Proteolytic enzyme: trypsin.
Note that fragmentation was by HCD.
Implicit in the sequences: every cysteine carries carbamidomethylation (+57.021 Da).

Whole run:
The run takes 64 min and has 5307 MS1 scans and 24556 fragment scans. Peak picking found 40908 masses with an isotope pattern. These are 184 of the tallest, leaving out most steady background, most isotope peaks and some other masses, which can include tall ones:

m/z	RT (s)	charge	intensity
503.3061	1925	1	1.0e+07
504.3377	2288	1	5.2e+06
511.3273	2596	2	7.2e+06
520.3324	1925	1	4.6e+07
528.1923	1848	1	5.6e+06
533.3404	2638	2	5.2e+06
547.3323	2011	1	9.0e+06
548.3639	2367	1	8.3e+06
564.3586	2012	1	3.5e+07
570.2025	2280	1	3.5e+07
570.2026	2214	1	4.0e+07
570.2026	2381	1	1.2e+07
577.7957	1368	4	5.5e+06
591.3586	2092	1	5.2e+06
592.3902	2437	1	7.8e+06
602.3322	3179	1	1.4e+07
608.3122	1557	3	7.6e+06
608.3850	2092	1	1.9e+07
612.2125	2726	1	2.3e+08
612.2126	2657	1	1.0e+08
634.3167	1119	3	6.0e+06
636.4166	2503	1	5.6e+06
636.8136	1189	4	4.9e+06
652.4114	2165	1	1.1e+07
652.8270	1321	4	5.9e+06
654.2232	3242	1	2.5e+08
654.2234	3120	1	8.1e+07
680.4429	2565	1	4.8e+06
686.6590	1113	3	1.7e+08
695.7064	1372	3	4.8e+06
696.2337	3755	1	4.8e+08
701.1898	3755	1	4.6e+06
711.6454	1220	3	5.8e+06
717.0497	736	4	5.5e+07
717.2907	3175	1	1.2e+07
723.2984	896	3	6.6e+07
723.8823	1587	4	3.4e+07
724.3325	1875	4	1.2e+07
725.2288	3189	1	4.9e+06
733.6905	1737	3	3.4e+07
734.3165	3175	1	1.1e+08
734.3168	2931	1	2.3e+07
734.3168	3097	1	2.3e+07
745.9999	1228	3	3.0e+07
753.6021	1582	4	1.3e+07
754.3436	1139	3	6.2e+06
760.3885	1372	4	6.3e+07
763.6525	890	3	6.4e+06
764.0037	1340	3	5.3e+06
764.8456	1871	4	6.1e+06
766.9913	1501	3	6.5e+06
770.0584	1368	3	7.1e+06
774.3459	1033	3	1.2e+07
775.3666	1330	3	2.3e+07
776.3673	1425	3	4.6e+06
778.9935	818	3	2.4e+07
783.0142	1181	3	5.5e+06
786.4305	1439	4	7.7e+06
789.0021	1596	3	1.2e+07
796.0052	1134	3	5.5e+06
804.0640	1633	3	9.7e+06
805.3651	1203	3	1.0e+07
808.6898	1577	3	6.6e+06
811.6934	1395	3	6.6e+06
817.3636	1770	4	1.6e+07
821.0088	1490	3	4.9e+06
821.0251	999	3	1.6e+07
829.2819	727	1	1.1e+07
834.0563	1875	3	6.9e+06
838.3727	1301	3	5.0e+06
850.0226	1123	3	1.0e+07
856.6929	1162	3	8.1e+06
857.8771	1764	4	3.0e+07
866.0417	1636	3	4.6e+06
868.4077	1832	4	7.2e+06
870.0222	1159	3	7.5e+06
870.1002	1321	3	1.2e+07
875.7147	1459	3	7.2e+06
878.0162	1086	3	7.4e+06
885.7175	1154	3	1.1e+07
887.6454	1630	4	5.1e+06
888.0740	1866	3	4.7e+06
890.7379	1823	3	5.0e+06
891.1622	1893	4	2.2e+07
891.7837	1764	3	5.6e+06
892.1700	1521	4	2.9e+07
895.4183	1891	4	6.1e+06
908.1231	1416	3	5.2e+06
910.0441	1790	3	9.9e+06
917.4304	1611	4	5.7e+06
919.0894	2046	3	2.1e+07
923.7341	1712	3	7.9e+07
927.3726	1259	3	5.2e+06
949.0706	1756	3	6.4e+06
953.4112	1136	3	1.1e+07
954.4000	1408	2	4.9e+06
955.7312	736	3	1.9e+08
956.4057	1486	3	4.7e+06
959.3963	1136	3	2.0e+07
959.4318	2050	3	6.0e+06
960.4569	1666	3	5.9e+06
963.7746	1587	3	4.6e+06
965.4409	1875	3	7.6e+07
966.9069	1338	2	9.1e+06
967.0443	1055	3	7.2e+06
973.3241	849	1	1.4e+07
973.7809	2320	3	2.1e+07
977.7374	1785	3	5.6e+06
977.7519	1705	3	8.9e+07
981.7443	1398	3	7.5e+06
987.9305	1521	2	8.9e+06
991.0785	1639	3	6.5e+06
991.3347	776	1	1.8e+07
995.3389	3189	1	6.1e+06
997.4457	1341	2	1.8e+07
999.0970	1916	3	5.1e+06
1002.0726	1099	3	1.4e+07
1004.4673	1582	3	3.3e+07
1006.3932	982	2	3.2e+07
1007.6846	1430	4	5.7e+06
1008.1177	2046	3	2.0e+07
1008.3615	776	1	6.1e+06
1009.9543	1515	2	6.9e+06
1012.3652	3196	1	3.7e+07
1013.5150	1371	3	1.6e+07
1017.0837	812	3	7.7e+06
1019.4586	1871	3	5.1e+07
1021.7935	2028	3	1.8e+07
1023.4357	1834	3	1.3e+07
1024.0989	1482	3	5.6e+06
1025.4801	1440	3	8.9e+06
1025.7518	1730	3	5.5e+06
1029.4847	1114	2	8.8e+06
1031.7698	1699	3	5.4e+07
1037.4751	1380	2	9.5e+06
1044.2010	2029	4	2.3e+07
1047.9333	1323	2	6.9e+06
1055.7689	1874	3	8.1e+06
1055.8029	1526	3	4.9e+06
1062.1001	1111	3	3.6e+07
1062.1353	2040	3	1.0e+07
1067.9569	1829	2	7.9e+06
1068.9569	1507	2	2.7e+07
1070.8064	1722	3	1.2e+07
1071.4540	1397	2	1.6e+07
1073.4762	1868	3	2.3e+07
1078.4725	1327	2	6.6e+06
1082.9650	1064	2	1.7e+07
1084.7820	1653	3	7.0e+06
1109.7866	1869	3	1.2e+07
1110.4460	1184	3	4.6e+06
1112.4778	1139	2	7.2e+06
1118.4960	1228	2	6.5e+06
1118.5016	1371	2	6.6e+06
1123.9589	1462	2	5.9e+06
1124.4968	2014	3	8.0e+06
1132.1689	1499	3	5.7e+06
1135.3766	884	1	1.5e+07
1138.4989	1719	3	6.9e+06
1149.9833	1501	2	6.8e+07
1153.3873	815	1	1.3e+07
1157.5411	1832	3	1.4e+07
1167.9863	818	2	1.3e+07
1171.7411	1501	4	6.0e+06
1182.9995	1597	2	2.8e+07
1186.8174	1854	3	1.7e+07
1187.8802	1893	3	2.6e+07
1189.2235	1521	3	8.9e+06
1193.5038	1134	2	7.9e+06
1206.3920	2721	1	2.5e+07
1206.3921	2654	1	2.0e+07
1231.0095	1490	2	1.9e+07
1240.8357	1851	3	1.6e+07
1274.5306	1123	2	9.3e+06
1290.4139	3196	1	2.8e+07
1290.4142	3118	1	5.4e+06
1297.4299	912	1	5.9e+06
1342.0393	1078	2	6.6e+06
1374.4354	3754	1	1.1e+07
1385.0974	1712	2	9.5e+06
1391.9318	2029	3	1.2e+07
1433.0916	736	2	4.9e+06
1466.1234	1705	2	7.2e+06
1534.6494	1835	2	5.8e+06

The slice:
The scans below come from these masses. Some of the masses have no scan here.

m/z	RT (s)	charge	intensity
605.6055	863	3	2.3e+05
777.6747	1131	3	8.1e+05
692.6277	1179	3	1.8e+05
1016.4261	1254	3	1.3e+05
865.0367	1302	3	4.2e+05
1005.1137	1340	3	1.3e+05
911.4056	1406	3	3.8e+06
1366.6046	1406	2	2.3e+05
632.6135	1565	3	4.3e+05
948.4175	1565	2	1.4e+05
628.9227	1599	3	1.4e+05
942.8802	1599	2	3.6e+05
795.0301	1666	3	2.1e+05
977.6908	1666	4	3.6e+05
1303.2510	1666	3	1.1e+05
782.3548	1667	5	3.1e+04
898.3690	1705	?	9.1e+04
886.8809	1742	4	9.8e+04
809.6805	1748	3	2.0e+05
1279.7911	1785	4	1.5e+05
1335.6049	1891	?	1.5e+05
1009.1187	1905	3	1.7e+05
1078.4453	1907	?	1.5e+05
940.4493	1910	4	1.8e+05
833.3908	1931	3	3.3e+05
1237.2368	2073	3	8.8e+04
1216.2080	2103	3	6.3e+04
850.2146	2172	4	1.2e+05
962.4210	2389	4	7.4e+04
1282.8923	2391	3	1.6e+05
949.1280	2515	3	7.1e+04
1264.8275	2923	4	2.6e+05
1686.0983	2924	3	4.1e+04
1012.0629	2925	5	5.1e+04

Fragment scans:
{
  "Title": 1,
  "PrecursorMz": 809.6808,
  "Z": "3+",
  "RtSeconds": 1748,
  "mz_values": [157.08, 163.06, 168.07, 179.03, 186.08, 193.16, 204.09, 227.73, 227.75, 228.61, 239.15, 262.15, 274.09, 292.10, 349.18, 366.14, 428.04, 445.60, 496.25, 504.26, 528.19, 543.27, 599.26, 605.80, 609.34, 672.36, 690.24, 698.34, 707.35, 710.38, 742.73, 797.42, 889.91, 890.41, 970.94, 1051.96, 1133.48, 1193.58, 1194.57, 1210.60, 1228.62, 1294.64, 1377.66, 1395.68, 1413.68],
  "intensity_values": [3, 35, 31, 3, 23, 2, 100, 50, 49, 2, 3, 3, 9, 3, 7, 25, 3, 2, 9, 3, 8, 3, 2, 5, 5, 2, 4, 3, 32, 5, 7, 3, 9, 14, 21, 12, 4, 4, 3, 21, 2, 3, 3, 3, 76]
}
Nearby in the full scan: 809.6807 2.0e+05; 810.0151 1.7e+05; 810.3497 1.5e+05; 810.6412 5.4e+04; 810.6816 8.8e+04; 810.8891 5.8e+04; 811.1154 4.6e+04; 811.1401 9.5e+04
Peak assignments:
m/z 168.07: oxonium HexNAc-2H2O
m/z 186.08: oxonium HexNAc-H2O
m/z 204.09: oxonium HexNAc
m/z 262.15: y2
m/z 349.18: y3
m/z 366.14: oxonium HexHexNAc
m/z 496.25: y4
m/z 504.26: y9-17^2
m/z 528.19: oxonium Hex2HexNAc
m/z 605.80: Y0^2
m/z 609.34: y5
m/z 698.34: b7-17
m/z 707.35: Y1^2
m/z 710.38: y6
m/z 797.42: y7
m/z 889.91: Y3^2
m/z 890.41: Y3^2 iso1
m/z 970.94: Y4^2
m/z 1051.96: Y5^2
m/z 1210.60: Y0
m/z 1413.68: Y1
Rank 1: GELNSTLFSSR with an N-glycan of about 1216 Da, composition not settled
Confidence: 90%
Other candidates: -

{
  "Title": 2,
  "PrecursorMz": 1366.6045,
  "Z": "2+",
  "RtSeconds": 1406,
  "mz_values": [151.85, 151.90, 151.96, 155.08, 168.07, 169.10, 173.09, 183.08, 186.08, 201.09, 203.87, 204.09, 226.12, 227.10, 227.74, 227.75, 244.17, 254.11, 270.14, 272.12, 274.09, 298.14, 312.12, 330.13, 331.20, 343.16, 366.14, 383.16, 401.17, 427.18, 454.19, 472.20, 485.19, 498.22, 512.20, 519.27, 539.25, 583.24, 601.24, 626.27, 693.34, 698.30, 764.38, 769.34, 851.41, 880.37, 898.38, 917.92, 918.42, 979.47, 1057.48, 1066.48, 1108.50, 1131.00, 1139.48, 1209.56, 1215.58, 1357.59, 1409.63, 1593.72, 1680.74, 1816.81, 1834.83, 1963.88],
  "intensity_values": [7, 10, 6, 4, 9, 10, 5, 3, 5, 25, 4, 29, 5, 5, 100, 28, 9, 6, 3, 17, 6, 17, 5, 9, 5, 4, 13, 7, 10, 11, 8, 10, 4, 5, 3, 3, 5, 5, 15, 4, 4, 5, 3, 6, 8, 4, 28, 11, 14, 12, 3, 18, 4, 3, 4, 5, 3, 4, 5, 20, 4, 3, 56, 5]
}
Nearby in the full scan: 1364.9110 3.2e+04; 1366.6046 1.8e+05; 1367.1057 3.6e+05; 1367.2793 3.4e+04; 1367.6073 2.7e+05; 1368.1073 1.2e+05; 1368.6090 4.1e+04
Peak assignments:
m/z 155.08: int(PG)
m/z 169.10: int(PA)
m/z 173.09: a2
m/z 183.08: b2-18
m/z 201.09: b2
m/z 227.10: int(EP)
m/z 244.17: y2
m/z 254.11: b3-18
m/z 272.12: b3
m/z 298.14: int(AEP)
m/z 312.12: int(EAE-18)
m/z 330.13: int(EAE)
m/z 331.20: y3
m/z 343.16: int(AAEA)
m/z 383.16: b4-18
m/z 401.17: b4
m/z 427.18: int(EAEP)
m/z 454.19: b5-18
m/z 472.20: b5
m/z 519.27: y5
m/z 539.25: int(PAEPGS)
m/z 583.24: b6-18
m/z 601.24: b6
m/z 693.34: y7
m/z 698.30: b7
m/z 764.38: y8
m/z 769.34: b8
m/z 851.41: y9
m/z 880.37: b9-18
m/z 898.38: b9
m/z 917.92: y20^2
m/z 918.42: y20^2 iso1
m/z 979.47: y11
m/z 1057.48: y23-18^2
m/z 1066.48: y23^2
m/z 1131.00: y24^2
m/z 1139.48: b12
m/z 1209.56: y13
m/z 1357.59: precursor-18^2
m/z 1409.63: y15
m/z 1593.72: y17
m/z 1680.74: y18
m/z 1816.81: y20-18
m/z 1834.83: y20
m/z 1963.88: y21
Rank 1: EAAEAEPAEPGSPSAETEGASASSTSSPK
Confidence: 99%
Other candidates: -

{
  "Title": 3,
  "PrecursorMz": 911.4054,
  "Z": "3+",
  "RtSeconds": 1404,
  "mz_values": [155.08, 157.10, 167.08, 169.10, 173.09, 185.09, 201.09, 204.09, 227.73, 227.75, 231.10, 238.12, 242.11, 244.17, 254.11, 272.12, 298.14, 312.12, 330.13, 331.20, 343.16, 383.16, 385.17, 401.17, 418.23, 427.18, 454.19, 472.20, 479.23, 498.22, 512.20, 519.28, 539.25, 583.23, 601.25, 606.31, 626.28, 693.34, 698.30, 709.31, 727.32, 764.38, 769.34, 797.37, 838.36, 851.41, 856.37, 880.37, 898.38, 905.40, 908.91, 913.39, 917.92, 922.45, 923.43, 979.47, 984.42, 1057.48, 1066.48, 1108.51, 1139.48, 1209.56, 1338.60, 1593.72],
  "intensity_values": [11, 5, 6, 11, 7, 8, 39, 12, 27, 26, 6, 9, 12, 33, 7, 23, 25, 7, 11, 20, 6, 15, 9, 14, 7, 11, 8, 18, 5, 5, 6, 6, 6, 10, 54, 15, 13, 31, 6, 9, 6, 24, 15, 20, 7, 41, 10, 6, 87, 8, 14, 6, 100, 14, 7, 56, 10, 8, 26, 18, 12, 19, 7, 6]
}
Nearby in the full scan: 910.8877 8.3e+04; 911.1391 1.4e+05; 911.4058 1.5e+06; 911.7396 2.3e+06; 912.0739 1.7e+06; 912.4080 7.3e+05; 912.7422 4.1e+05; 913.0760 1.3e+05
Same neutral mass as scan 2, at another charge and at about the same time. Shared peaks include that scan's y7, y8, y9, y11, y13, y17, y20^2 and y23^2.
Peak assignments:
m/z 155.08: int(PG)
m/z 157.10: y3-18^2
m/z 167.08: int(SP-18)
m/z 169.10: int(PA)
m/z 173.09: a2
m/z 185.09: int(SP)
m/z 201.09: b2
m/z 231.10: int(ET)
m/z 242.11: int(PGS)
m/z 244.17: y2
m/z 254.11: b3-18
m/z 272.12: b3
m/z 298.14: int(AEP)
m/z 312.12: int(EAE-18)
m/z 330.13: int(EAE)
m/z 331.20: y3
m/z 343.16: int(AAEA)
m/z 383.16: b4-18
m/z 385.17: int(PSAE)
m/z 401.17: b4
m/z 418.23: y4
m/z 427.18: int(EAEP)
m/z 454.19: b5-18
m/z 472.20: b5
m/z 519.28: y5
m/z 539.25: int(PAEPGS)
m/z 583.23: b6-18
m/z 601.25: b6
m/z 606.31: y6
m/z 693.34: y7
m/z 698.30: b7
m/z 764.38: y8
m/z 769.34: b8
m/z 797.37: y17^2
m/z 851.41: y9
m/z 880.37: b9-18
m/z 898.38: b9
m/z 905.40: precursor-18^3
m/z 908.91: y20-18^2
m/z 917.92: y20^2
m/z 922.45: y10
m/z 979.47: y11
m/z 1057.48: y23-18^2
m/z 1066.48: y23^2
m/z 1108.51: y12
m/z 1139.48: b12
m/z 1209.56: y13
m/z 1338.60: y14
m/z 1593.72: y17
Rank 1: EAAEAEPAEPGSPSAETEGASASSTSSPK
Confidence: 99%
Other candidates: -

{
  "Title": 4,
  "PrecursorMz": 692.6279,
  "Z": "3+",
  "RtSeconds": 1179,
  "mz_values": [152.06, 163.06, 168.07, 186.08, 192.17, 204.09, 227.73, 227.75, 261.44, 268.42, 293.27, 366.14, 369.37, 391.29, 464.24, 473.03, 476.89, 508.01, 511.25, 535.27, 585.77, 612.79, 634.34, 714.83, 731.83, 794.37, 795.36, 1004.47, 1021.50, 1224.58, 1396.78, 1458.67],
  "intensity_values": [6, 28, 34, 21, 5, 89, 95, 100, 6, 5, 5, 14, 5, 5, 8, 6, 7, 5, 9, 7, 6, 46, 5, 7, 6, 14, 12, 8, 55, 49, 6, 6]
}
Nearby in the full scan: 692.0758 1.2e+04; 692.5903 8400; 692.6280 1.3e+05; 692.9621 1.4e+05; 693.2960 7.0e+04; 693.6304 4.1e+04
Peak assignments:
m/z 168.07: oxonium HexNAc-2H2O
m/z 186.08: oxonium HexNAc-H2O
m/z 204.09: oxonium HexNAc
m/z 366.14: oxonium HexHexNAc
m/z 464.24: y4
m/z 511.25: Y0^2
m/z 535.27: y5
m/z 612.79: Y1^2
m/z 634.34: y6
m/z 794.37: y7
m/z 795.36: Y3^2
m/z 1021.50: Y0
m/z 1224.58: Y1
Rank 1: N(HexNAc2Hex4)ICVATSEK
Confidence: 90%
Other candidates: -

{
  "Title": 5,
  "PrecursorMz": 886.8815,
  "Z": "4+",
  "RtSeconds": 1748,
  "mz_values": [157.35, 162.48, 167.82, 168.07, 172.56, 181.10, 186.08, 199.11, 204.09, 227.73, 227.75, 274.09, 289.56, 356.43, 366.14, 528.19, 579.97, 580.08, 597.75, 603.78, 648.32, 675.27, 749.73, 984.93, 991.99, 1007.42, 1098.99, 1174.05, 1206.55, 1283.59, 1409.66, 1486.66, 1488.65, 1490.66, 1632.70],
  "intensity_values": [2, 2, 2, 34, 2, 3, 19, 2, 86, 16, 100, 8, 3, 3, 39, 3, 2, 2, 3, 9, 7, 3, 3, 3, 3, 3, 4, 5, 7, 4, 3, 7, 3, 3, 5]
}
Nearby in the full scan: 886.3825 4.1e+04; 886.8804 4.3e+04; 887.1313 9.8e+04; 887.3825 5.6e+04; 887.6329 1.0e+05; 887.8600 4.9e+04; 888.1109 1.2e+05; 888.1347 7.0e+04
Peak assignments:
m/z 603.78: y12^2
m/z 648.32: y6
m/z 1206.55: y12
m/z 1488.65: y15-17
Rank 1: TNDSTEQNVSDGTPMPDSYPTTPSSTDAPTSESK
Confidence: 60%
Other candidates: none of these (confidence 40%)

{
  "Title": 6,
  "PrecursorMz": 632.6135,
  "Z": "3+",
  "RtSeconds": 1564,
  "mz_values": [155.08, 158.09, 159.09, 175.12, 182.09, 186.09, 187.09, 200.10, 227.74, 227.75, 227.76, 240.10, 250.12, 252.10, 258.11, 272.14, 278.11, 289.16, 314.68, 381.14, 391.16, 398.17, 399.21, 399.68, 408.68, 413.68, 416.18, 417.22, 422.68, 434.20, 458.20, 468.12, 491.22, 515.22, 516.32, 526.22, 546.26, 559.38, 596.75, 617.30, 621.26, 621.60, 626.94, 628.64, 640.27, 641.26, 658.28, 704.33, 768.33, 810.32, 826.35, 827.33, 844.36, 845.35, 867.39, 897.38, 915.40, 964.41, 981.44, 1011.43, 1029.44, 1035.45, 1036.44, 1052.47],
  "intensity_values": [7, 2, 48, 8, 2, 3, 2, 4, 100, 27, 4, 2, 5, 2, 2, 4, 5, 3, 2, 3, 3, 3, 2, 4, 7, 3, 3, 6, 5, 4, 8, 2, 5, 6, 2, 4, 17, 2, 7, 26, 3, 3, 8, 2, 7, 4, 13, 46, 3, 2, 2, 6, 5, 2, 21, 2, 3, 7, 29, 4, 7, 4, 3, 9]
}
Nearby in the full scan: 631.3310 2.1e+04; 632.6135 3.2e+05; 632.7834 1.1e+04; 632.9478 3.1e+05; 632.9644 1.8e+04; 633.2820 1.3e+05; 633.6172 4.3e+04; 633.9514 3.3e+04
Peak assignments:
m/z 158.09: y1-17
m/z 159.09: imm. W
m/z 175.12: y1
m/z 182.09: b2-18
m/z 186.09: int(AN)
m/z 200.10: b2
m/z 240.10: int(EQ-18)
m/z 250.12: int(NY-28)
m/z 258.11: int(EQ)
m/z 272.14: y2-17
m/z 278.11: int(NY)
m/z 289.16: y2
m/z 398.17: b4-18
m/z 399.21: y3-18
m/z 416.18: b4
m/z 417.22: y3
m/z 434.20: y7^2
m/z 491.22: y8^2
m/z 526.22: b5-18
m/z 546.26: y4
m/z 617.30: y5
m/z 626.94: precursor-17^3
m/z 640.27: b6-18
m/z 641.26: b6-17
m/z 658.28: b6
m/z 704.33: y6
m/z 826.35: b7-18
m/z 827.33: b7-17
m/z 844.36: b7
m/z 867.39: y7
m/z 897.38: b8-18
m/z 915.40: b8
m/z 964.41: y8-17
m/z 981.44: y8
m/z 1011.43: b9-18
m/z 1029.44: b9
m/z 1035.45: y9-17
m/z 1052.47: y9
Rank 1: QASEQNWANYSAEQNR
Confidence: 99%
Other candidates: -

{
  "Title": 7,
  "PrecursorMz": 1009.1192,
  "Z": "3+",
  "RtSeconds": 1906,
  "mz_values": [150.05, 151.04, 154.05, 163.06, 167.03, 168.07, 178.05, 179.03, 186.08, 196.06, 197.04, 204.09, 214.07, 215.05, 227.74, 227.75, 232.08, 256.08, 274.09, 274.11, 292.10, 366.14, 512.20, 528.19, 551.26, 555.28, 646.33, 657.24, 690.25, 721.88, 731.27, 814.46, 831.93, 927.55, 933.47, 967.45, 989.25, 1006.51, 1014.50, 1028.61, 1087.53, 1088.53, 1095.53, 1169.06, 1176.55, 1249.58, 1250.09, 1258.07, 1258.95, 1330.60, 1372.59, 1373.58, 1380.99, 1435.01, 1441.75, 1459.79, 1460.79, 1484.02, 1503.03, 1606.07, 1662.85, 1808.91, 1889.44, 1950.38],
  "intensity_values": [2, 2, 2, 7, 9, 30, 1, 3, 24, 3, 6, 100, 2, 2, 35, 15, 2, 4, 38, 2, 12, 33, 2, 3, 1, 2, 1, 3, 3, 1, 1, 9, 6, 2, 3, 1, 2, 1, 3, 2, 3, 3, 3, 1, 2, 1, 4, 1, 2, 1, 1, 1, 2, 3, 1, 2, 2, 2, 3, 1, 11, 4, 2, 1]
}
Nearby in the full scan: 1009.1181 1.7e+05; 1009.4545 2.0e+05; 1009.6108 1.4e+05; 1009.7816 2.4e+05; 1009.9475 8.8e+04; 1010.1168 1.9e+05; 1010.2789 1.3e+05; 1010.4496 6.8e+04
Peak assignments:
m/z 168.07: oxonium HexNAc-2H2O
m/z 186.08: oxonium HexNAc-H2O
m/z 204.09: oxonium HexNAc
m/z 366.14: oxonium HexHexNAc
m/z 512.20: oxonium HexHexNAcFuc
m/z 528.19: oxonium Hex2HexNAc
m/z 555.28: int(PASAEV)
m/z 646.33: b6
m/z 814.46: y8
m/z 831.93: Y1^2
m/z 927.55: y9
m/z 933.47: Y2^2
m/z 1006.51: Y2+Fuc^2
m/z 1014.50: Y3^2
m/z 1028.61: y10
m/z 1095.53: Y4^2
m/z 1176.55: Y5^2
m/z 1459.79: Y0
m/z 1460.79: Y0 iso1
m/z 1662.85: Y1
m/z 1808.91: Y1+Fuc
Rank 1: VSNMTLPASAEVLK with an N-glycan of about 1566 Da, composition not settled
Confidence: 90%
Other candidates: -

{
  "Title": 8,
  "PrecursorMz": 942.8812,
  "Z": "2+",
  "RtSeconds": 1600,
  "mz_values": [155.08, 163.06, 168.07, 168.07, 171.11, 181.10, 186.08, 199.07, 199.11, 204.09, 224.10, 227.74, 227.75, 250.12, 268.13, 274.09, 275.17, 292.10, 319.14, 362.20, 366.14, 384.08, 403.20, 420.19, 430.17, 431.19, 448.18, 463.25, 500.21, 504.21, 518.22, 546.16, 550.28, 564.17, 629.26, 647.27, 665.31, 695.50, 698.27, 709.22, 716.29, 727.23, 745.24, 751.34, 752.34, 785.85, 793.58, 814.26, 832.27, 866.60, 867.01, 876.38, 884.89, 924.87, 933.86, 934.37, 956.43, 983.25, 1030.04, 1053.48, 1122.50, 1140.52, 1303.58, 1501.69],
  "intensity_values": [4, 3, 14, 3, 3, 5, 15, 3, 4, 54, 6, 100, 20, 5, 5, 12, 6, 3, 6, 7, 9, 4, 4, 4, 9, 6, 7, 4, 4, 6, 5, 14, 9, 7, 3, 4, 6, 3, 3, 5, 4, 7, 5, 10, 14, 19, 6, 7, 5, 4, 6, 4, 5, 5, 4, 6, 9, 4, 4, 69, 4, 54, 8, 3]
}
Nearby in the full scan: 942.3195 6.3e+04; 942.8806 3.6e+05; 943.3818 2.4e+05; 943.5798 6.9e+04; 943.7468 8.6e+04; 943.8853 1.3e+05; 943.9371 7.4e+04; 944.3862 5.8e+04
Peak assignments:
m/z 155.08: int(PG)
m/z 171.11: int(PT-28)
m/z 181.10: int(PT-18)
m/z 199.07: b2-18
m/z 199.11: int(PT)
m/z 275.17: y3
m/z 362.20: y4
m/z 384.08: b3
m/z 463.25: y5
m/z 504.21: int(PGFSD)
m/z 550.28: y6
m/z 564.17: b5-18
m/z 647.27: b6-98
m/z 665.31: y7
m/z 727.23: b6-18
m/z 745.24: b6
m/z 751.34: y15^2
m/z 752.34: y8
m/z 785.85: y16-98^2
m/z 814.26: b7-18
m/z 832.27: b7
m/z 934.37: precursor-17^2
m/z 956.43: y10
m/z 1053.48: y11
m/z 1122.50: y12-18
m/z 1140.52: y12
m/z 1303.58: y13
m/z 1501.69: y15
Rank 1: ESS(ph)PTYSPGFSDSTSGAK
Confidence: 95%
Other candidates: -

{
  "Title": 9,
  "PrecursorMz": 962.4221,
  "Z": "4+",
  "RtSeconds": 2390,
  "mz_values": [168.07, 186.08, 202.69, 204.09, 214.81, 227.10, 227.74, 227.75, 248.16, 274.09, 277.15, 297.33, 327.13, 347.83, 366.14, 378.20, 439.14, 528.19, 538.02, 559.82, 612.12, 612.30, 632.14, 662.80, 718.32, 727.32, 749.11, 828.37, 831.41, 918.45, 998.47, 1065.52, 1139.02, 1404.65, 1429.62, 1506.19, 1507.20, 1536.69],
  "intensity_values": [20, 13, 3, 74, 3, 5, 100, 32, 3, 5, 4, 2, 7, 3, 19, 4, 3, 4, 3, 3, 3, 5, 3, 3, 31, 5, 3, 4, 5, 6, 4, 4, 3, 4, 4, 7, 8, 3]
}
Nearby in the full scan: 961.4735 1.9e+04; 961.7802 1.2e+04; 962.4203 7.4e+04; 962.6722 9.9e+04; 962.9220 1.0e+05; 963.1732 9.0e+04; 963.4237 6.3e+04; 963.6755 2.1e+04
Peak assignments:
m/z 168.07: oxonium HexNAc-2H2O
m/z 186.08: oxonium HexNAc-H2O
m/z 204.09: oxonium HexNAc
m/z 227.10: int(PE)
m/z 248.16: y2
m/z 277.15: b2
m/z 327.13: int(PND)
m/z 366.14: oxonium HexHexNAc
m/z 378.20: b3
m/z 528.19: oxonium Hex2HexNAc
m/z 612.30: b5
m/z 718.32: y6
m/z 727.32: b6
m/z 828.37: b7
m/z 831.41: y7
m/z 918.45: y8
m/z 1065.52: y9
m/z 1404.65: Y0^2
m/z 1429.62: b12
m/z 1506.19: Y1^2
Rank 1: IYTYADTPNDFQLSNFSLPEEDTK carrying about 1038 Da of N-glycan of unsettled composition
Confidence: 90%
Other candidates: -

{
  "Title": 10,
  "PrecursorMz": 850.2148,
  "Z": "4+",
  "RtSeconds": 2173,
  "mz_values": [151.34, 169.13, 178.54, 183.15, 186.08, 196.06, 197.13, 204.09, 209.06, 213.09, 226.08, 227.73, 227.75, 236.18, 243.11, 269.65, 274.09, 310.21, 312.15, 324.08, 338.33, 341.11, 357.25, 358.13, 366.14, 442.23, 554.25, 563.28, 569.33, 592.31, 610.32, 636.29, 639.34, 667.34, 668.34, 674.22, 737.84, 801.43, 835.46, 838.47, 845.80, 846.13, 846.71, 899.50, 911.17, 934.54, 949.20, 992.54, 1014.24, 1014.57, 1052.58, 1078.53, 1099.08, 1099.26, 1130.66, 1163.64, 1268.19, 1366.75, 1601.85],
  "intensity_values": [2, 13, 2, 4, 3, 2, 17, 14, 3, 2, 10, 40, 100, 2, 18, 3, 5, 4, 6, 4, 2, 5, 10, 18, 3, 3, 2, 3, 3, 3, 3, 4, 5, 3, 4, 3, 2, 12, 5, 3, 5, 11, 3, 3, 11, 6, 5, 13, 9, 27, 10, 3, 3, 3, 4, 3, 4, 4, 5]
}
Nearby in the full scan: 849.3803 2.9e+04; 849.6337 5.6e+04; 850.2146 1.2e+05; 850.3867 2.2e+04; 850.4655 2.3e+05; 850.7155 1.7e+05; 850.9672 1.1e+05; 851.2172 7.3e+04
Peak assignments:
m/z 226.08: b2-17
m/z 243.11: b2
m/z 310.21: int(PVI)
m/z 312.15: int(DPV)
m/z 341.11: b3-17
m/z 357.25: y3
m/z 358.13: b3
m/z 442.23: int(PTKD)
m/z 554.25: b5
m/z 569.33: y5
m/z 610.32: int(PAPTKD)
m/z 639.34: a6
m/z 667.34: b6
m/z 801.43: y16^2
m/z 838.47: y8
m/z 845.80: y25^3
m/z 846.13: y25^3 iso1
m/z 911.17: y27^3
m/z 992.54: y10
m/z 1014.24: y30^3
m/z 1014.57: y30^3 iso1
m/z 1052.58: y31^3
m/z 1099.08: y22^2
m/z 1268.19: y25^2
m/z 1601.85: y16
Rank 1: NQDPVIPVPLKGQDPVVPAPTKDPGPTAPDPLK
Confidence: 90%
Other candidates: -

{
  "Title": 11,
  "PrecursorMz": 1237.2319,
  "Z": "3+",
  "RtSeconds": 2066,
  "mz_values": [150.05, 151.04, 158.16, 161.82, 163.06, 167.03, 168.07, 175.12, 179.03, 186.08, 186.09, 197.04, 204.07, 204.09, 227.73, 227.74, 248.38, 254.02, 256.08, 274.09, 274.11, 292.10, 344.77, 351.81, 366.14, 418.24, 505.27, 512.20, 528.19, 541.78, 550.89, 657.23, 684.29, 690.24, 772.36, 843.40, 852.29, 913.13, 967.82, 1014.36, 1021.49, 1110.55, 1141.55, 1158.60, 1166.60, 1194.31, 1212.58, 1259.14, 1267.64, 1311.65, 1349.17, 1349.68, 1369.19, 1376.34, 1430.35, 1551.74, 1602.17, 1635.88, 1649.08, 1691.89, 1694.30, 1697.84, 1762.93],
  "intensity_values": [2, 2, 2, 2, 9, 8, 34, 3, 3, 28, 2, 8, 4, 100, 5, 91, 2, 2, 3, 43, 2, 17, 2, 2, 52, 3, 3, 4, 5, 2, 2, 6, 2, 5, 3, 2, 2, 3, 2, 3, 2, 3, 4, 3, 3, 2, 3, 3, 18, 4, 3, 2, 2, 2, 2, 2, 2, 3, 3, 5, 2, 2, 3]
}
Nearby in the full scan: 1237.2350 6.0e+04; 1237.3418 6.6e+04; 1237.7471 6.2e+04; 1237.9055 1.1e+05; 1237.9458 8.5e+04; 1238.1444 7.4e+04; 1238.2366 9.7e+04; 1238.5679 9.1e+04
Peak assignments:
m/z 168.07: oxonium HexNAc-2H2O
m/z 175.12: y1
m/z 186.08: oxonium HexNAc-H2O
m/z 186.09: int(NA)
m/z 204.09: oxonium HexNAc
m/z 366.14: oxonium HexHexNAc
m/z 418.24: y4
m/z 505.27: y5
m/z 528.19: oxonium Hex2HexNAc
m/z 684.29: b7-17
m/z 772.36: b8
m/z 843.40: b9
m/z 913.13: Y2^3
m/z 1110.55: b12
m/z 1267.64: Y1^2
m/z 1369.19: Y2^2
Rank 1: VTNSNANAAGPLIVAGYNVSGSVR plus an N-glycan near 1378 Da; its composition is open
Confidence: 90%
Other candidates: -

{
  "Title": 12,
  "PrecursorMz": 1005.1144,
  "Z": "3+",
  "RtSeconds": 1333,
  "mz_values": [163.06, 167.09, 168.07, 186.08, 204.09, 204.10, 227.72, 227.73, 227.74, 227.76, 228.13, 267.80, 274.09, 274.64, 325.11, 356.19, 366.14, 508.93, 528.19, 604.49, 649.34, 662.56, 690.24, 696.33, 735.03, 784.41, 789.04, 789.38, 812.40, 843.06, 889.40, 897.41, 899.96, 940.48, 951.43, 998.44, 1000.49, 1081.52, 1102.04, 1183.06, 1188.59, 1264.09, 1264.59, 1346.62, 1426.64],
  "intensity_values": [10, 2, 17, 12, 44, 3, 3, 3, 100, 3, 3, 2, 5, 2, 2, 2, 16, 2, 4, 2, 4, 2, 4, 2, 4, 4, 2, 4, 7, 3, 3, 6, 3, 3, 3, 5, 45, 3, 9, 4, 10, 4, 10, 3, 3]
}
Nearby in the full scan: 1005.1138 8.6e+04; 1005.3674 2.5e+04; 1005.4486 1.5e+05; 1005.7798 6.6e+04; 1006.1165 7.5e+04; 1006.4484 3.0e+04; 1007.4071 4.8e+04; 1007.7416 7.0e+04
Peak assignments:
m/z 168.07: oxonium HexNAc-2H2O
m/z 186.08: oxonium HexNAc-H2O
m/z 204.09: oxonium HexNAc
m/z 228.13: b2
m/z 356.19: b3
m/z 366.14: oxonium HexHexNAc
m/z 528.19: oxonium Hex2HexNAc
m/z 649.34: b6
m/z 735.03: Y2^3
m/z 784.41: a7
m/z 789.04: Y3^3
m/z 789.38: Y3^3 iso1
m/z 812.40: b7
m/z 843.06: Y4^3
m/z 1000.49: Y1^2
m/z 1102.04: Y2^2
m/z 1183.06: Y3^2
m/z 1264.09: Y4^2
m/z 1264.59: Y4^2 iso1
Rank 1: VQQVGHYPPAN(HexNAc2Hex5)SSLGSR
Confidence: 90%
Other candidates: -

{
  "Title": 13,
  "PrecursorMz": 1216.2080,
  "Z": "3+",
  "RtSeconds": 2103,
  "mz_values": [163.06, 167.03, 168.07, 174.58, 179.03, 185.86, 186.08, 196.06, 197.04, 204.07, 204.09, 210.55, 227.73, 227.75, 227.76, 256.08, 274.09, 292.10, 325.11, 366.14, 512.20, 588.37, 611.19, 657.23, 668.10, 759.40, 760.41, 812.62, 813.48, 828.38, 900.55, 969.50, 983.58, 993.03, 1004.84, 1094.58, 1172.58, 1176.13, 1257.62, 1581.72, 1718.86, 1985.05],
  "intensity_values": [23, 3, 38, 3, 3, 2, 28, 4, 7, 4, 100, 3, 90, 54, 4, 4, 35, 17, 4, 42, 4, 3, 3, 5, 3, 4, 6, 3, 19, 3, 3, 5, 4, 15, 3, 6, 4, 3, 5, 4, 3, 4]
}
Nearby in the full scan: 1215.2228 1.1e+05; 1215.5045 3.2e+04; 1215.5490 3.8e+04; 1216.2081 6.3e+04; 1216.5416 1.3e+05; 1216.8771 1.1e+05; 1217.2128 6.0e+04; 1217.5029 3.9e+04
Peak assignments: none
Rank 1: unassigned

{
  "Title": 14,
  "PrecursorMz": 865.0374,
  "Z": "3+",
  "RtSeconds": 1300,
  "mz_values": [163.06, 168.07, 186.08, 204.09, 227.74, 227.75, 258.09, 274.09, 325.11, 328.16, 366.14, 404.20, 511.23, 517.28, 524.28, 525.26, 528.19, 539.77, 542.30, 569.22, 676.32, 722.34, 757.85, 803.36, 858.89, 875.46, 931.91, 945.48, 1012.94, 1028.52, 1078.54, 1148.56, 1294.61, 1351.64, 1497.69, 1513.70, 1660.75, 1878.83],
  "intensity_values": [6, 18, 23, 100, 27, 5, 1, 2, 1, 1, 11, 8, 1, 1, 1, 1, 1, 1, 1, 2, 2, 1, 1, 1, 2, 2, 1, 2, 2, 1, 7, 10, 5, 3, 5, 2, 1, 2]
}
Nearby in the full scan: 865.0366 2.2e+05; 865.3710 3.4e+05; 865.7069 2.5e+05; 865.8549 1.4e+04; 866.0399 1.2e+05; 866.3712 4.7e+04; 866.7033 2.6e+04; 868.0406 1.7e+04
Peak assignments:
m/z 168.07: oxonium HexNAc-2H2O
m/z 186.08: oxonium HexNAc-H2O
m/z 204.09: oxonium HexNAc
m/z 258.09: int(PC)
m/z 328.16: b4
m/z 366.14: oxonium HexHexNAc
m/z 404.20: y3
m/z 517.28: y4
m/z 524.28: b6-18
m/z 525.26: b6-17
m/z 528.19: oxonium Hex2HexNAc
m/z 542.30: b6
m/z 676.32: Y2^2
m/z 945.48: Y0
m/z 1148.56: Y1
m/z 1294.61: Y1+Fuc
m/z 1351.64: Y2
m/z 1497.69: Y2+Fuc
m/z 1513.70: Y3
Rank 1: GGN(HexNAc5Hex3Fuc1)VTLPCK
Confidence: 90%
Other candidates: -

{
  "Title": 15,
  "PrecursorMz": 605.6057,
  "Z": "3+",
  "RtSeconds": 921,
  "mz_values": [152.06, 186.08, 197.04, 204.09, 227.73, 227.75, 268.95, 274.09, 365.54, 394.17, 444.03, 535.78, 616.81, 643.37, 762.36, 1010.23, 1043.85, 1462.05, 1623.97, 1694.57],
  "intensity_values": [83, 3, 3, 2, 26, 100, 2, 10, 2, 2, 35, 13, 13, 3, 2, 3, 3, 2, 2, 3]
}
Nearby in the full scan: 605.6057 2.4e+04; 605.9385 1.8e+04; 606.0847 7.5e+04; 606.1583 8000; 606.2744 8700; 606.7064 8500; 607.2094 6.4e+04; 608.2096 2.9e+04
Peak assignments:
m/z 394.17: y6^2
Rank 1: NYLDVYPYDHWSDK
Confidence: 40%
Other candidates: none of these (confidence 60%)

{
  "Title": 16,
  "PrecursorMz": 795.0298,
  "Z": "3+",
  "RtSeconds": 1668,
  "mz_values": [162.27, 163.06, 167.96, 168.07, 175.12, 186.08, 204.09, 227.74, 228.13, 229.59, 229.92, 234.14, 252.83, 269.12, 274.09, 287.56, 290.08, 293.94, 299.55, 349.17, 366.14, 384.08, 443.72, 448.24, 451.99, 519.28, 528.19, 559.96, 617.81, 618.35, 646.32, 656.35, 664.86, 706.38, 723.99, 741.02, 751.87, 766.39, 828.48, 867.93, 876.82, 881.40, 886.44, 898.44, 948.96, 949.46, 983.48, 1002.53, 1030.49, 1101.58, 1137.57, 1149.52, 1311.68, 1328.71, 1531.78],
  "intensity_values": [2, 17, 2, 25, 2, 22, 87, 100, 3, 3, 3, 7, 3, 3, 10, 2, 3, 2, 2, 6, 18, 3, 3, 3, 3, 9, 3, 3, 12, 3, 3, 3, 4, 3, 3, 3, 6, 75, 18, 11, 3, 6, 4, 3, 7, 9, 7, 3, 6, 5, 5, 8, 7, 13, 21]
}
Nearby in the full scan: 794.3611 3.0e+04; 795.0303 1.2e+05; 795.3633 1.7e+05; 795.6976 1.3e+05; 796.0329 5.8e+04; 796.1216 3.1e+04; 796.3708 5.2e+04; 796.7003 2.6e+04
Peak assignments:
m/z 168.07: oxonium HexNAc-2H2O
m/z 186.08: oxonium HexNAc-H2O
m/z 204.09: oxonium HexNAc
m/z 228.13: b2
m/z 234.14: y2
m/z 349.17: y3
m/z 366.14: oxonium HexHexNAc
m/z 448.24: y4
m/z 519.28: y5
m/z 528.19: oxonium Hex2HexNAc
m/z 618.35: y6
m/z 664.86: Y0^2
m/z 741.02: Y5^3
m/z 766.39: Y1^2
m/z 828.48: y8
m/z 867.93: Y2^2
m/z 948.96: Y3^2
m/z 949.46: Y3^2 iso1
m/z 1101.58: y11
m/z 1328.71: Y0
m/z 1531.78: Y1
Rank 1: LN(HexNAc2Hex4)GTDPIVAVDSK
Confidence: 90%
Other candidates: -

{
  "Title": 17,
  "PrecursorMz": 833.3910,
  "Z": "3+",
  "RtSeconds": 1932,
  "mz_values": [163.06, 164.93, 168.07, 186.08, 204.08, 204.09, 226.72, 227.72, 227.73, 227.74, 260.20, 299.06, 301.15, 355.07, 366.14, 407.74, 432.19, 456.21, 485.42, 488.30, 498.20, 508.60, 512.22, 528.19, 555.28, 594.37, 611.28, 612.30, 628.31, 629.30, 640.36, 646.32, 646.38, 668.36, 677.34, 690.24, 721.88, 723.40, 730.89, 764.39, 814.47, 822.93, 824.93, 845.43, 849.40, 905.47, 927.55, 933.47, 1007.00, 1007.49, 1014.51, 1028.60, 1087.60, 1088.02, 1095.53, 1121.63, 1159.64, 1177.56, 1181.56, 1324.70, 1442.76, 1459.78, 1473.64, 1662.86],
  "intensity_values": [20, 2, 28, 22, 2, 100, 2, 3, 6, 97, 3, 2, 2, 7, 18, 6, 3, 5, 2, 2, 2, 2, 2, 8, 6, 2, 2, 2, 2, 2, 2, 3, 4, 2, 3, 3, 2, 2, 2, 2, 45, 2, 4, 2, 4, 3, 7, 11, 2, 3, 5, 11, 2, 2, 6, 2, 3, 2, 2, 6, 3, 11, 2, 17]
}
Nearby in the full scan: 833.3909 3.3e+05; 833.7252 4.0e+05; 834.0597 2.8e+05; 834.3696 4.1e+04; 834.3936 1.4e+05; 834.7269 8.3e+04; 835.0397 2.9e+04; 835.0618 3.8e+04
Peak assignments:
m/z 168.07: oxonium HexNAc-2H2O
m/z 186.08: oxonium HexNAc-H2O
m/z 204.09: oxonium HexNAc
m/z 260.20: y2
m/z 301.15: b3
m/z 366.14: oxonium HexHexNAc
m/z 407.74: y8^2
m/z 432.19: b4
m/z 456.21: int(PASAE)
m/z 488.30: y4
m/z 528.19: oxonium Hex2HexNAc
m/z 555.28: int(PASAEV)
m/z 628.31: b6-18
m/z 629.30: b6-17
m/z 646.32: b6
m/z 646.38: y6
m/z 814.47: y8
m/z 927.55: y9
m/z 933.47: Y2^2
m/z 1014.51: Y3^2
m/z 1028.60: y10
m/z 1095.53: Y4^2
m/z 1159.64: y11
m/z 1459.78: Y0
m/z 1662.86: Y1
Rank 1: VSNMTLPASAEVLK plus an N-glycan near 1038 Da; its composition is open
Confidence: 90%
Other candidates: -

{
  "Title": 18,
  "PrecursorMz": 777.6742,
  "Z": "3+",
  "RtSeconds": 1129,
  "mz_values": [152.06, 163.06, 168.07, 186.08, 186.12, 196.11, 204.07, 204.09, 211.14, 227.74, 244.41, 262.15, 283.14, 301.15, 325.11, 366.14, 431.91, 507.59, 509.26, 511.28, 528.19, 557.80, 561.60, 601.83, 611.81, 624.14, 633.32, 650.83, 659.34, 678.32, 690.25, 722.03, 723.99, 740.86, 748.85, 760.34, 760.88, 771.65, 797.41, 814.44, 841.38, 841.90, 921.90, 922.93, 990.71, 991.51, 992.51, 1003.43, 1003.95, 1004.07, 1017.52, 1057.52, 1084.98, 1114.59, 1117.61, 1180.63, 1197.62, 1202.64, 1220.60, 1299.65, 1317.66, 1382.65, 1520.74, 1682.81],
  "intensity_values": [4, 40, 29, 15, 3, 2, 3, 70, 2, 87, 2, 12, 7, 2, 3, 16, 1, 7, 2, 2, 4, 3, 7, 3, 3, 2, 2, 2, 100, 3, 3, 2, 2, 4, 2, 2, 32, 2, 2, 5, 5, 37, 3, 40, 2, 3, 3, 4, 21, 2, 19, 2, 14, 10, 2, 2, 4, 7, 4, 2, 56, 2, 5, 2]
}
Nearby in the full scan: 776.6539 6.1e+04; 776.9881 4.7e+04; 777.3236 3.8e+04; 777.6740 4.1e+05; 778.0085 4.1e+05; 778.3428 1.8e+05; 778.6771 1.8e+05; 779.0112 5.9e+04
Peak assignments:
m/z 168.07: oxonium HexNAc-2H2O
m/z 186.08: oxonium HexNAc-H2O
m/z 186.12: int(GK)
m/z 204.09: oxonium HexNAc
m/z 211.14: int(PL)
m/z 262.15: y2
m/z 283.14: b3-18
m/z 301.15: b3
m/z 366.14: oxonium HexHexNAc
m/z 507.59: Y2^3
m/z 511.28: b5
m/z 528.19: oxonium Hex2HexNAc
m/z 557.80: Y0^2
m/z 561.60: Y3^3
m/z 659.34: Y1^2
m/z 760.88: Y2^2
m/z 797.41: y7-17
m/z 814.44: y7
m/z 841.90: Y3^2
m/z 922.93: Y4^2
m/z 1003.95: Y5^2
m/z 1114.59: Y0
m/z 1317.66: Y1
m/z 1520.74: Y2
m/z 1682.81: Y3
Rank 1: DGKPLLN(HexNAc2Hex5)DSR
Confidence: 90%
Other candidates: -

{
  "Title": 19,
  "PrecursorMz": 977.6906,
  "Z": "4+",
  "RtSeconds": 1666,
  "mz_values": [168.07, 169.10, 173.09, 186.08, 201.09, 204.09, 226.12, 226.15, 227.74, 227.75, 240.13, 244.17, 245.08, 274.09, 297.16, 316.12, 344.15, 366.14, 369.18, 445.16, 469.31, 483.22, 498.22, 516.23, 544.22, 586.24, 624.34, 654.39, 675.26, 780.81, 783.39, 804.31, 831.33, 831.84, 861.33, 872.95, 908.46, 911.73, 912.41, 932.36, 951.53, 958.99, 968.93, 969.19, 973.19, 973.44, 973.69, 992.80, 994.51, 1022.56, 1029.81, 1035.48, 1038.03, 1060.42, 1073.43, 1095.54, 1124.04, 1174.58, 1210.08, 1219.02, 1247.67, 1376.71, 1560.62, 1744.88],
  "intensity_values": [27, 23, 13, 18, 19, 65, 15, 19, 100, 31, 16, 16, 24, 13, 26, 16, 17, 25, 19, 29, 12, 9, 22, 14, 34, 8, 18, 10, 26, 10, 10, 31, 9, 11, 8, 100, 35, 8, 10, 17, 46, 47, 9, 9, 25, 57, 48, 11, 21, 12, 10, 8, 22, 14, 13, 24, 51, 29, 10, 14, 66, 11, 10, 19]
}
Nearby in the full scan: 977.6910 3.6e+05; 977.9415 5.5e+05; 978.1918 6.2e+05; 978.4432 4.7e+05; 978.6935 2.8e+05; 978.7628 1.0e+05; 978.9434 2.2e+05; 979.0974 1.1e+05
Peak assignments:
m/z 169.10: int(AP)
m/z 173.09: a2
m/z 201.09: b2
m/z 226.12: int(PQ)
m/z 226.15: y2-18
m/z 240.13: int(APA)
m/z 244.17: y2
m/z 245.08: int(ED)
m/z 297.16: int(PQA)
m/z 316.12: b3
m/z 344.15: int(DEV)
m/z 369.18: int(PAAE)
m/z 445.16: b4
m/z 469.31: y4
m/z 483.22: int(PAENA)
m/z 498.22: int(PAAEE)
m/z 516.23: a5
m/z 544.22: b5
m/z 624.34: y12^2
m/z 654.39: y6
m/z 675.26: b6
m/z 783.39: y24^3
m/z 804.31: b7
m/z 861.33: b8
m/z 872.95: y17^2
m/z 908.46: y18^2
m/z 932.36: b9
m/z 951.53: y9
m/z 958.99: y19^2
m/z 973.19: precursor-18^4
m/z 973.44: precursor-17^4
m/z 973.69: precursor-17^4 iso1
m/z 992.80: y31^3
m/z 994.51: y20^2
m/z 1022.56: y10
m/z 1035.48: y33^3
m/z 1038.03: y21^2
m/z 1060.42: b10
m/z 1095.54: y22^2
m/z 1124.04: y23^2
m/z 1174.58: y24^2
m/z 1210.08: y25^2
m/z 1247.67: y12
m/z 1376.71: y13
m/z 1560.62: b16
m/z 1744.88: y17
Rank 1: AEDEVMEGAQGGEDAATGDSATAPAAEEPQAPAENAPKPK
Confidence: 99%
Other candidates: -

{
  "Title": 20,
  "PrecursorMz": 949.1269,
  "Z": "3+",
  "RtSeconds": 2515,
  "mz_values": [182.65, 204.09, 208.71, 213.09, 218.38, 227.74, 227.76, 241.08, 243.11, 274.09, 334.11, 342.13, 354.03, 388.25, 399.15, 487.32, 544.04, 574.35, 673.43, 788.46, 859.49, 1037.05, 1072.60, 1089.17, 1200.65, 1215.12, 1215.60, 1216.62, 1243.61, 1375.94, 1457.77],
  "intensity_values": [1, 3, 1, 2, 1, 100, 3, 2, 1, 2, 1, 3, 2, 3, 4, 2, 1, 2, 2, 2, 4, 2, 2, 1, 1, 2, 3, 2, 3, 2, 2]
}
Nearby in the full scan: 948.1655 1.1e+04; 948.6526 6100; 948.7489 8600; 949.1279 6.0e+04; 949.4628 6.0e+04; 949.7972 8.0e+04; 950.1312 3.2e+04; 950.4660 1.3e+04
Peak assignments:
m/z 241.08: b2-18
m/z 342.13: b3-18
m/z 388.25: y3
m/z 399.15: b4-18
m/z 487.32: y4
m/z 574.35: y5
m/z 673.43: y6
m/z 788.46: y7
m/z 859.49: y8
m/z 1072.60: y10
m/z 1200.65: y11
m/z 1215.12: y25^2
m/z 1243.61: y26^2
m/z 1457.77: y14
Rank 1: (ac)-SETGGGEDGSAGLEVSAVQNVADVSVLQK
Confidence: 90%
Other candidates: -

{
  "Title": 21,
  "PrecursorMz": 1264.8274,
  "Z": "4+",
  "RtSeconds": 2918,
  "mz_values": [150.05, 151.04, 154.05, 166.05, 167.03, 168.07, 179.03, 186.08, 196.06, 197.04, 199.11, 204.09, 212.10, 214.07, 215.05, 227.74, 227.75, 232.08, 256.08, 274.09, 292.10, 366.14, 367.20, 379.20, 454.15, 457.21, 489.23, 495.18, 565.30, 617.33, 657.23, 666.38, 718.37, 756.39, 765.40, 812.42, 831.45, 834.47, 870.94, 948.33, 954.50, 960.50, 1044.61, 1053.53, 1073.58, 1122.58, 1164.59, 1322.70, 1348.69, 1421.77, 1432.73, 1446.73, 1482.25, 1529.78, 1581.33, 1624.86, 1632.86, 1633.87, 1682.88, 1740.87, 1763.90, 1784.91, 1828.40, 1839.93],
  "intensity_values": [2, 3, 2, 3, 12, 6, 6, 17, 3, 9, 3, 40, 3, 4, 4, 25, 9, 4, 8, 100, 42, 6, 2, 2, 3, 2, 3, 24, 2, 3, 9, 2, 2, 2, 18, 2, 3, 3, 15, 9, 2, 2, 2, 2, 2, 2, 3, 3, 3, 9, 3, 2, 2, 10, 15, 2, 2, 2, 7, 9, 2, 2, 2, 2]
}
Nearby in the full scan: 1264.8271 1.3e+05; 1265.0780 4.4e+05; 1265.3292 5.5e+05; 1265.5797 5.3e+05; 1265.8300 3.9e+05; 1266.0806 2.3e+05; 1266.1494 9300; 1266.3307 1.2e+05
Peak assignments:
m/z 168.07: oxonium HexNAc-2H2O
m/z 186.08: oxonium HexNAc-H2O
m/z 199.11: int(PT)
m/z 204.09: oxonium HexNAc
m/z 212.10: int(PN)
m/z 274.09: oxonium NeuAc-H2O
m/z 292.10: oxonium NeuAc
m/z 366.14: oxonium HexHexNAc
m/z 367.20: int(APTP)
m/z 457.21: int(PPFD)
m/z 489.23: int(PIYD)
m/z 565.30: int(PTPTPA)
m/z 617.33: y5
m/z 657.23: oxonium HexHexNAcNeuAc
m/z 666.38: b7
m/z 718.37: y6
m/z 756.39: y13-18^2
m/z 765.40: y13^2
m/z 831.45: y7
m/z 834.47: b9
m/z 870.94: y15^2
m/z 960.50: y8
m/z 1044.61: b11
m/z 1073.58: y9
m/z 1164.59: y20^2
m/z 1322.70: b13
m/z 1421.77: b14
m/z 1432.73: y12
m/z 1446.73: y26^2
m/z 1482.25: y27^2
m/z 1529.78: y13
m/z 1581.33: Y0^2
m/z 1632.86: b16
m/z 1633.87: b16 iso1
m/z 1682.88: Y1^2
m/z 1740.87: y15
m/z 1839.93: y16
Rank 1: VVAPTPTPAPIYDVPNPPFDLELTNQLDK with O-linked sugar of composition HexNAc2Hex2NeuAc4 (+1894.646 Da) (unlocalised)
Confidence: 90%
Other candidates: -

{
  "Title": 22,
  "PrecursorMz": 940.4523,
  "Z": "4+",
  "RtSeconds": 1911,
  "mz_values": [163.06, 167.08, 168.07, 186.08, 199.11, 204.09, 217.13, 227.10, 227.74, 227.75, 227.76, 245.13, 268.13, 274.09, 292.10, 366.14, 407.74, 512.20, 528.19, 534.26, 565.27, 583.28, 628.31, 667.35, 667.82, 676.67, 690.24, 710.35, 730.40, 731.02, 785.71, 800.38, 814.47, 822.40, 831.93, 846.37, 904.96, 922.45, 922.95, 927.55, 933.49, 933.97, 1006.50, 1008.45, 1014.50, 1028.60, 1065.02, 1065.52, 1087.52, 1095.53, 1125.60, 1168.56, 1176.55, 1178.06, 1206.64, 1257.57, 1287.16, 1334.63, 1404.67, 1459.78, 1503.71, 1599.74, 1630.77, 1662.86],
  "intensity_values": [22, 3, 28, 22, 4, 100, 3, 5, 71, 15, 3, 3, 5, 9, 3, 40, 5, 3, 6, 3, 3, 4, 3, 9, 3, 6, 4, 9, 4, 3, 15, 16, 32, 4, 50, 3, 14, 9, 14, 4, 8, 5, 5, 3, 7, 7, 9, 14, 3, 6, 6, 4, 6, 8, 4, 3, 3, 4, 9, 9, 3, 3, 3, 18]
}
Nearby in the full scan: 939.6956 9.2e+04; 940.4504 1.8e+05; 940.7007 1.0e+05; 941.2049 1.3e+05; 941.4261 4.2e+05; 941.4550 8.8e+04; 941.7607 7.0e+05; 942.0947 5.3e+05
Peak assignments:
m/z 565.27: b7-18
m/z 583.28: b7
m/z 667.35: y6
m/z 667.82: y13^2
m/z 710.35: y21^3
m/z 785.71: y23^3
m/z 800.38: y16^2
m/z 922.45: y18^2
m/z 922.95: y18^2 iso1
m/z 1065.02: y21^2
m/z 1065.52: y21^2 iso1
m/z 1178.06: y23^2
m/z 1334.63: y13
m/z 1404.67: b16
m/z 1630.77: b18
Rank 1: AGQGTPAPPEASPTAAPEPSTPFPPAPASGMSHPPPSNR
Confidence: 60%
Other candidates: none of these (confidence 40%)

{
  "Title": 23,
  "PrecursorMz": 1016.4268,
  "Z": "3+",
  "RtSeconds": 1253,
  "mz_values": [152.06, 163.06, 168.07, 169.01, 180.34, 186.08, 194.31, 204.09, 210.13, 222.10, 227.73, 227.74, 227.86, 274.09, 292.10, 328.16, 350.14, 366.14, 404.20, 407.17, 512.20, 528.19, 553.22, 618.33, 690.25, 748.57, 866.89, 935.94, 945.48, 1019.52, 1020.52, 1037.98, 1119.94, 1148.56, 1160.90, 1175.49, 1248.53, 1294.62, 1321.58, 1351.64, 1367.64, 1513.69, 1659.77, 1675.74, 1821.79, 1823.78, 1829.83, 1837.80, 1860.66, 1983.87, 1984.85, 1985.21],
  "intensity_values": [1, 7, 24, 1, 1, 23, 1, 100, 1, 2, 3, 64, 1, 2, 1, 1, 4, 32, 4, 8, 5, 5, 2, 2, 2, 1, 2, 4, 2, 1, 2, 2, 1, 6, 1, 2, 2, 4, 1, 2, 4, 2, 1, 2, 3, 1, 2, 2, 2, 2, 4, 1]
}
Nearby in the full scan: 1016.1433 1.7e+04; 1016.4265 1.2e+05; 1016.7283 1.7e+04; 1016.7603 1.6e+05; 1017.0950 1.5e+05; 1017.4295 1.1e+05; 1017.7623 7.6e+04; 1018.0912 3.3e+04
Peak assignments:
m/z 168.07: oxonium HexNAc-2H2O
m/z 186.08: oxonium HexNAc-H2O
m/z 204.09: oxonium HexNAc
m/z 274.09: oxonium NeuAc-H2O
m/z 292.10: oxonium NeuAc
m/z 328.16: b4
m/z 366.14: oxonium HexHexNAc
m/z 404.20: y3
m/z 512.20: oxonium HexHexNAcFuc
m/z 528.19: oxonium Hex2HexNAc
m/z 618.33: y5
m/z 945.48: Y0
m/z 1148.56: Y1
m/z 1294.62: Y1+Fuc
m/z 1351.64: Y2
m/z 1513.69: Y3
m/z 1675.74: Y4
m/z 1837.80: Y5
Rank 1: GGN(HexNAc5Hex4Fuc1NeuAc1)VTLPCK via the M+1 peak
Confidence: 90%
Other candidates: -

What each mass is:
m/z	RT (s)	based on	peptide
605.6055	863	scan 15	NYLDVYPYDHWSDK (only a guess)
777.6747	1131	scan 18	DGKPLLN(HexNAc2Hex5)DSR
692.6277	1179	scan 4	N(HexNAc2Hex4)ICVATSEK
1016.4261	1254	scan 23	GGN(HexNAc5Hex4Fuc1NeuAc1)VTLPCK via the M+1 peak
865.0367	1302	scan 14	GGN(HexNAc5Hex3Fuc1)VTLPCK
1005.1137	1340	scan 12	VQQVGHYPPAN(HexNAc2Hex5)SSLGSR
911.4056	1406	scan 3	EAAEAEPAEPGSPSAETEGASASSTSSPK
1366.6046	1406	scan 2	EAAEAEPAEPGSPSAETEGASASSTSSPK
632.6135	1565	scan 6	QASEQNWANYSAEQNR
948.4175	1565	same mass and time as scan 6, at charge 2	QASEQNWANYSAEQNR
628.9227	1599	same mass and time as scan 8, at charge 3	ESS(ph)PTYSPGFSDSTSGAK
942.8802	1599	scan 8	ESS(ph)PTYSPGFSDSTSGAK
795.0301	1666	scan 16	LN(HexNAc2Hex4)GTDPIVAVDSK
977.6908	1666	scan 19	AEDEVMEGAQGGEDAATGDSATAPAAEEPQAPAENAPKPK
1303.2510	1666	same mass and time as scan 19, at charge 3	AEDEVMEGAQGGEDAATGDSATAPAAEEPQAPAENAPKPK
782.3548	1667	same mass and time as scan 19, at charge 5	AEDEVMEGAQGGEDAATGDSATAPAAEEPQAPAENAPKPK
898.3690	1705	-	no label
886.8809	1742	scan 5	TNDSTEQNVSDGTPMPDSYPTTPSSTDAPTSESK (uncertain)
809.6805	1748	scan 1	GELNSTLFSSR plus an N-glycan near 1216 Da; its composition is open
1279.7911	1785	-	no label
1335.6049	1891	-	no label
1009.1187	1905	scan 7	VSNMTLPASAEVLK with an N-glycan of about 1566 Da, composition not settled
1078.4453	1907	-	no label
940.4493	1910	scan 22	AGQGTPAPPEASPTAAPEPSTPFPPAPASGMSHPPPSNR (uncertain)
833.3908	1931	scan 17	VSNMTLPASAEVLK, glycosylated (about 1038 Da of glycan, composition uncertain)
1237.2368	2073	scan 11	VTNSNANAAGPLIVAGYNVSGSVR carrying about 1378 Da of N-glycan of unsettled composition
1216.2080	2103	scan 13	no label
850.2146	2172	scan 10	NQDPVIPVPLKGQDPVVPAPTKDPGPTAPDPLK
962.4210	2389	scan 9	IYTYADTPNDFQLSNFSLPEEDTK, glycosylated (about 1038 Da of glycan, composition uncertain)
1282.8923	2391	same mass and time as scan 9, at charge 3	IYTYADTPNDFQLSNFSLPEEDTK carrying about 1038 Da of N-glycan of unsettled composition
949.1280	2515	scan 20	(ac)-SETGGGEDGSAGLEVSAVQNVADVSVLQK
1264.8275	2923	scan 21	VVAPTPTPAPIYDVPNPPFDLELTNQLDK, carrying O-linked sugar of composition HexNAc2Hex2NeuAc4 (+1894.646 Da) at an undetermined site
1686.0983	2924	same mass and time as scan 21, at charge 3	VVAPTPTPAPIYDVPNPPFDLELTNQLDK with O-linked sugar of composition HexNAc2Hex2NeuAc4 (+1894.646 Da); the site is not settled
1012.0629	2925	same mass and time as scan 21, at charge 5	VVAPTPTPAPIYDVPNPPFDLELTNQLDK with O-linked sugar of composition HexNAc2Hex2NeuAc4 (+1894.646 Da) (unlocalised)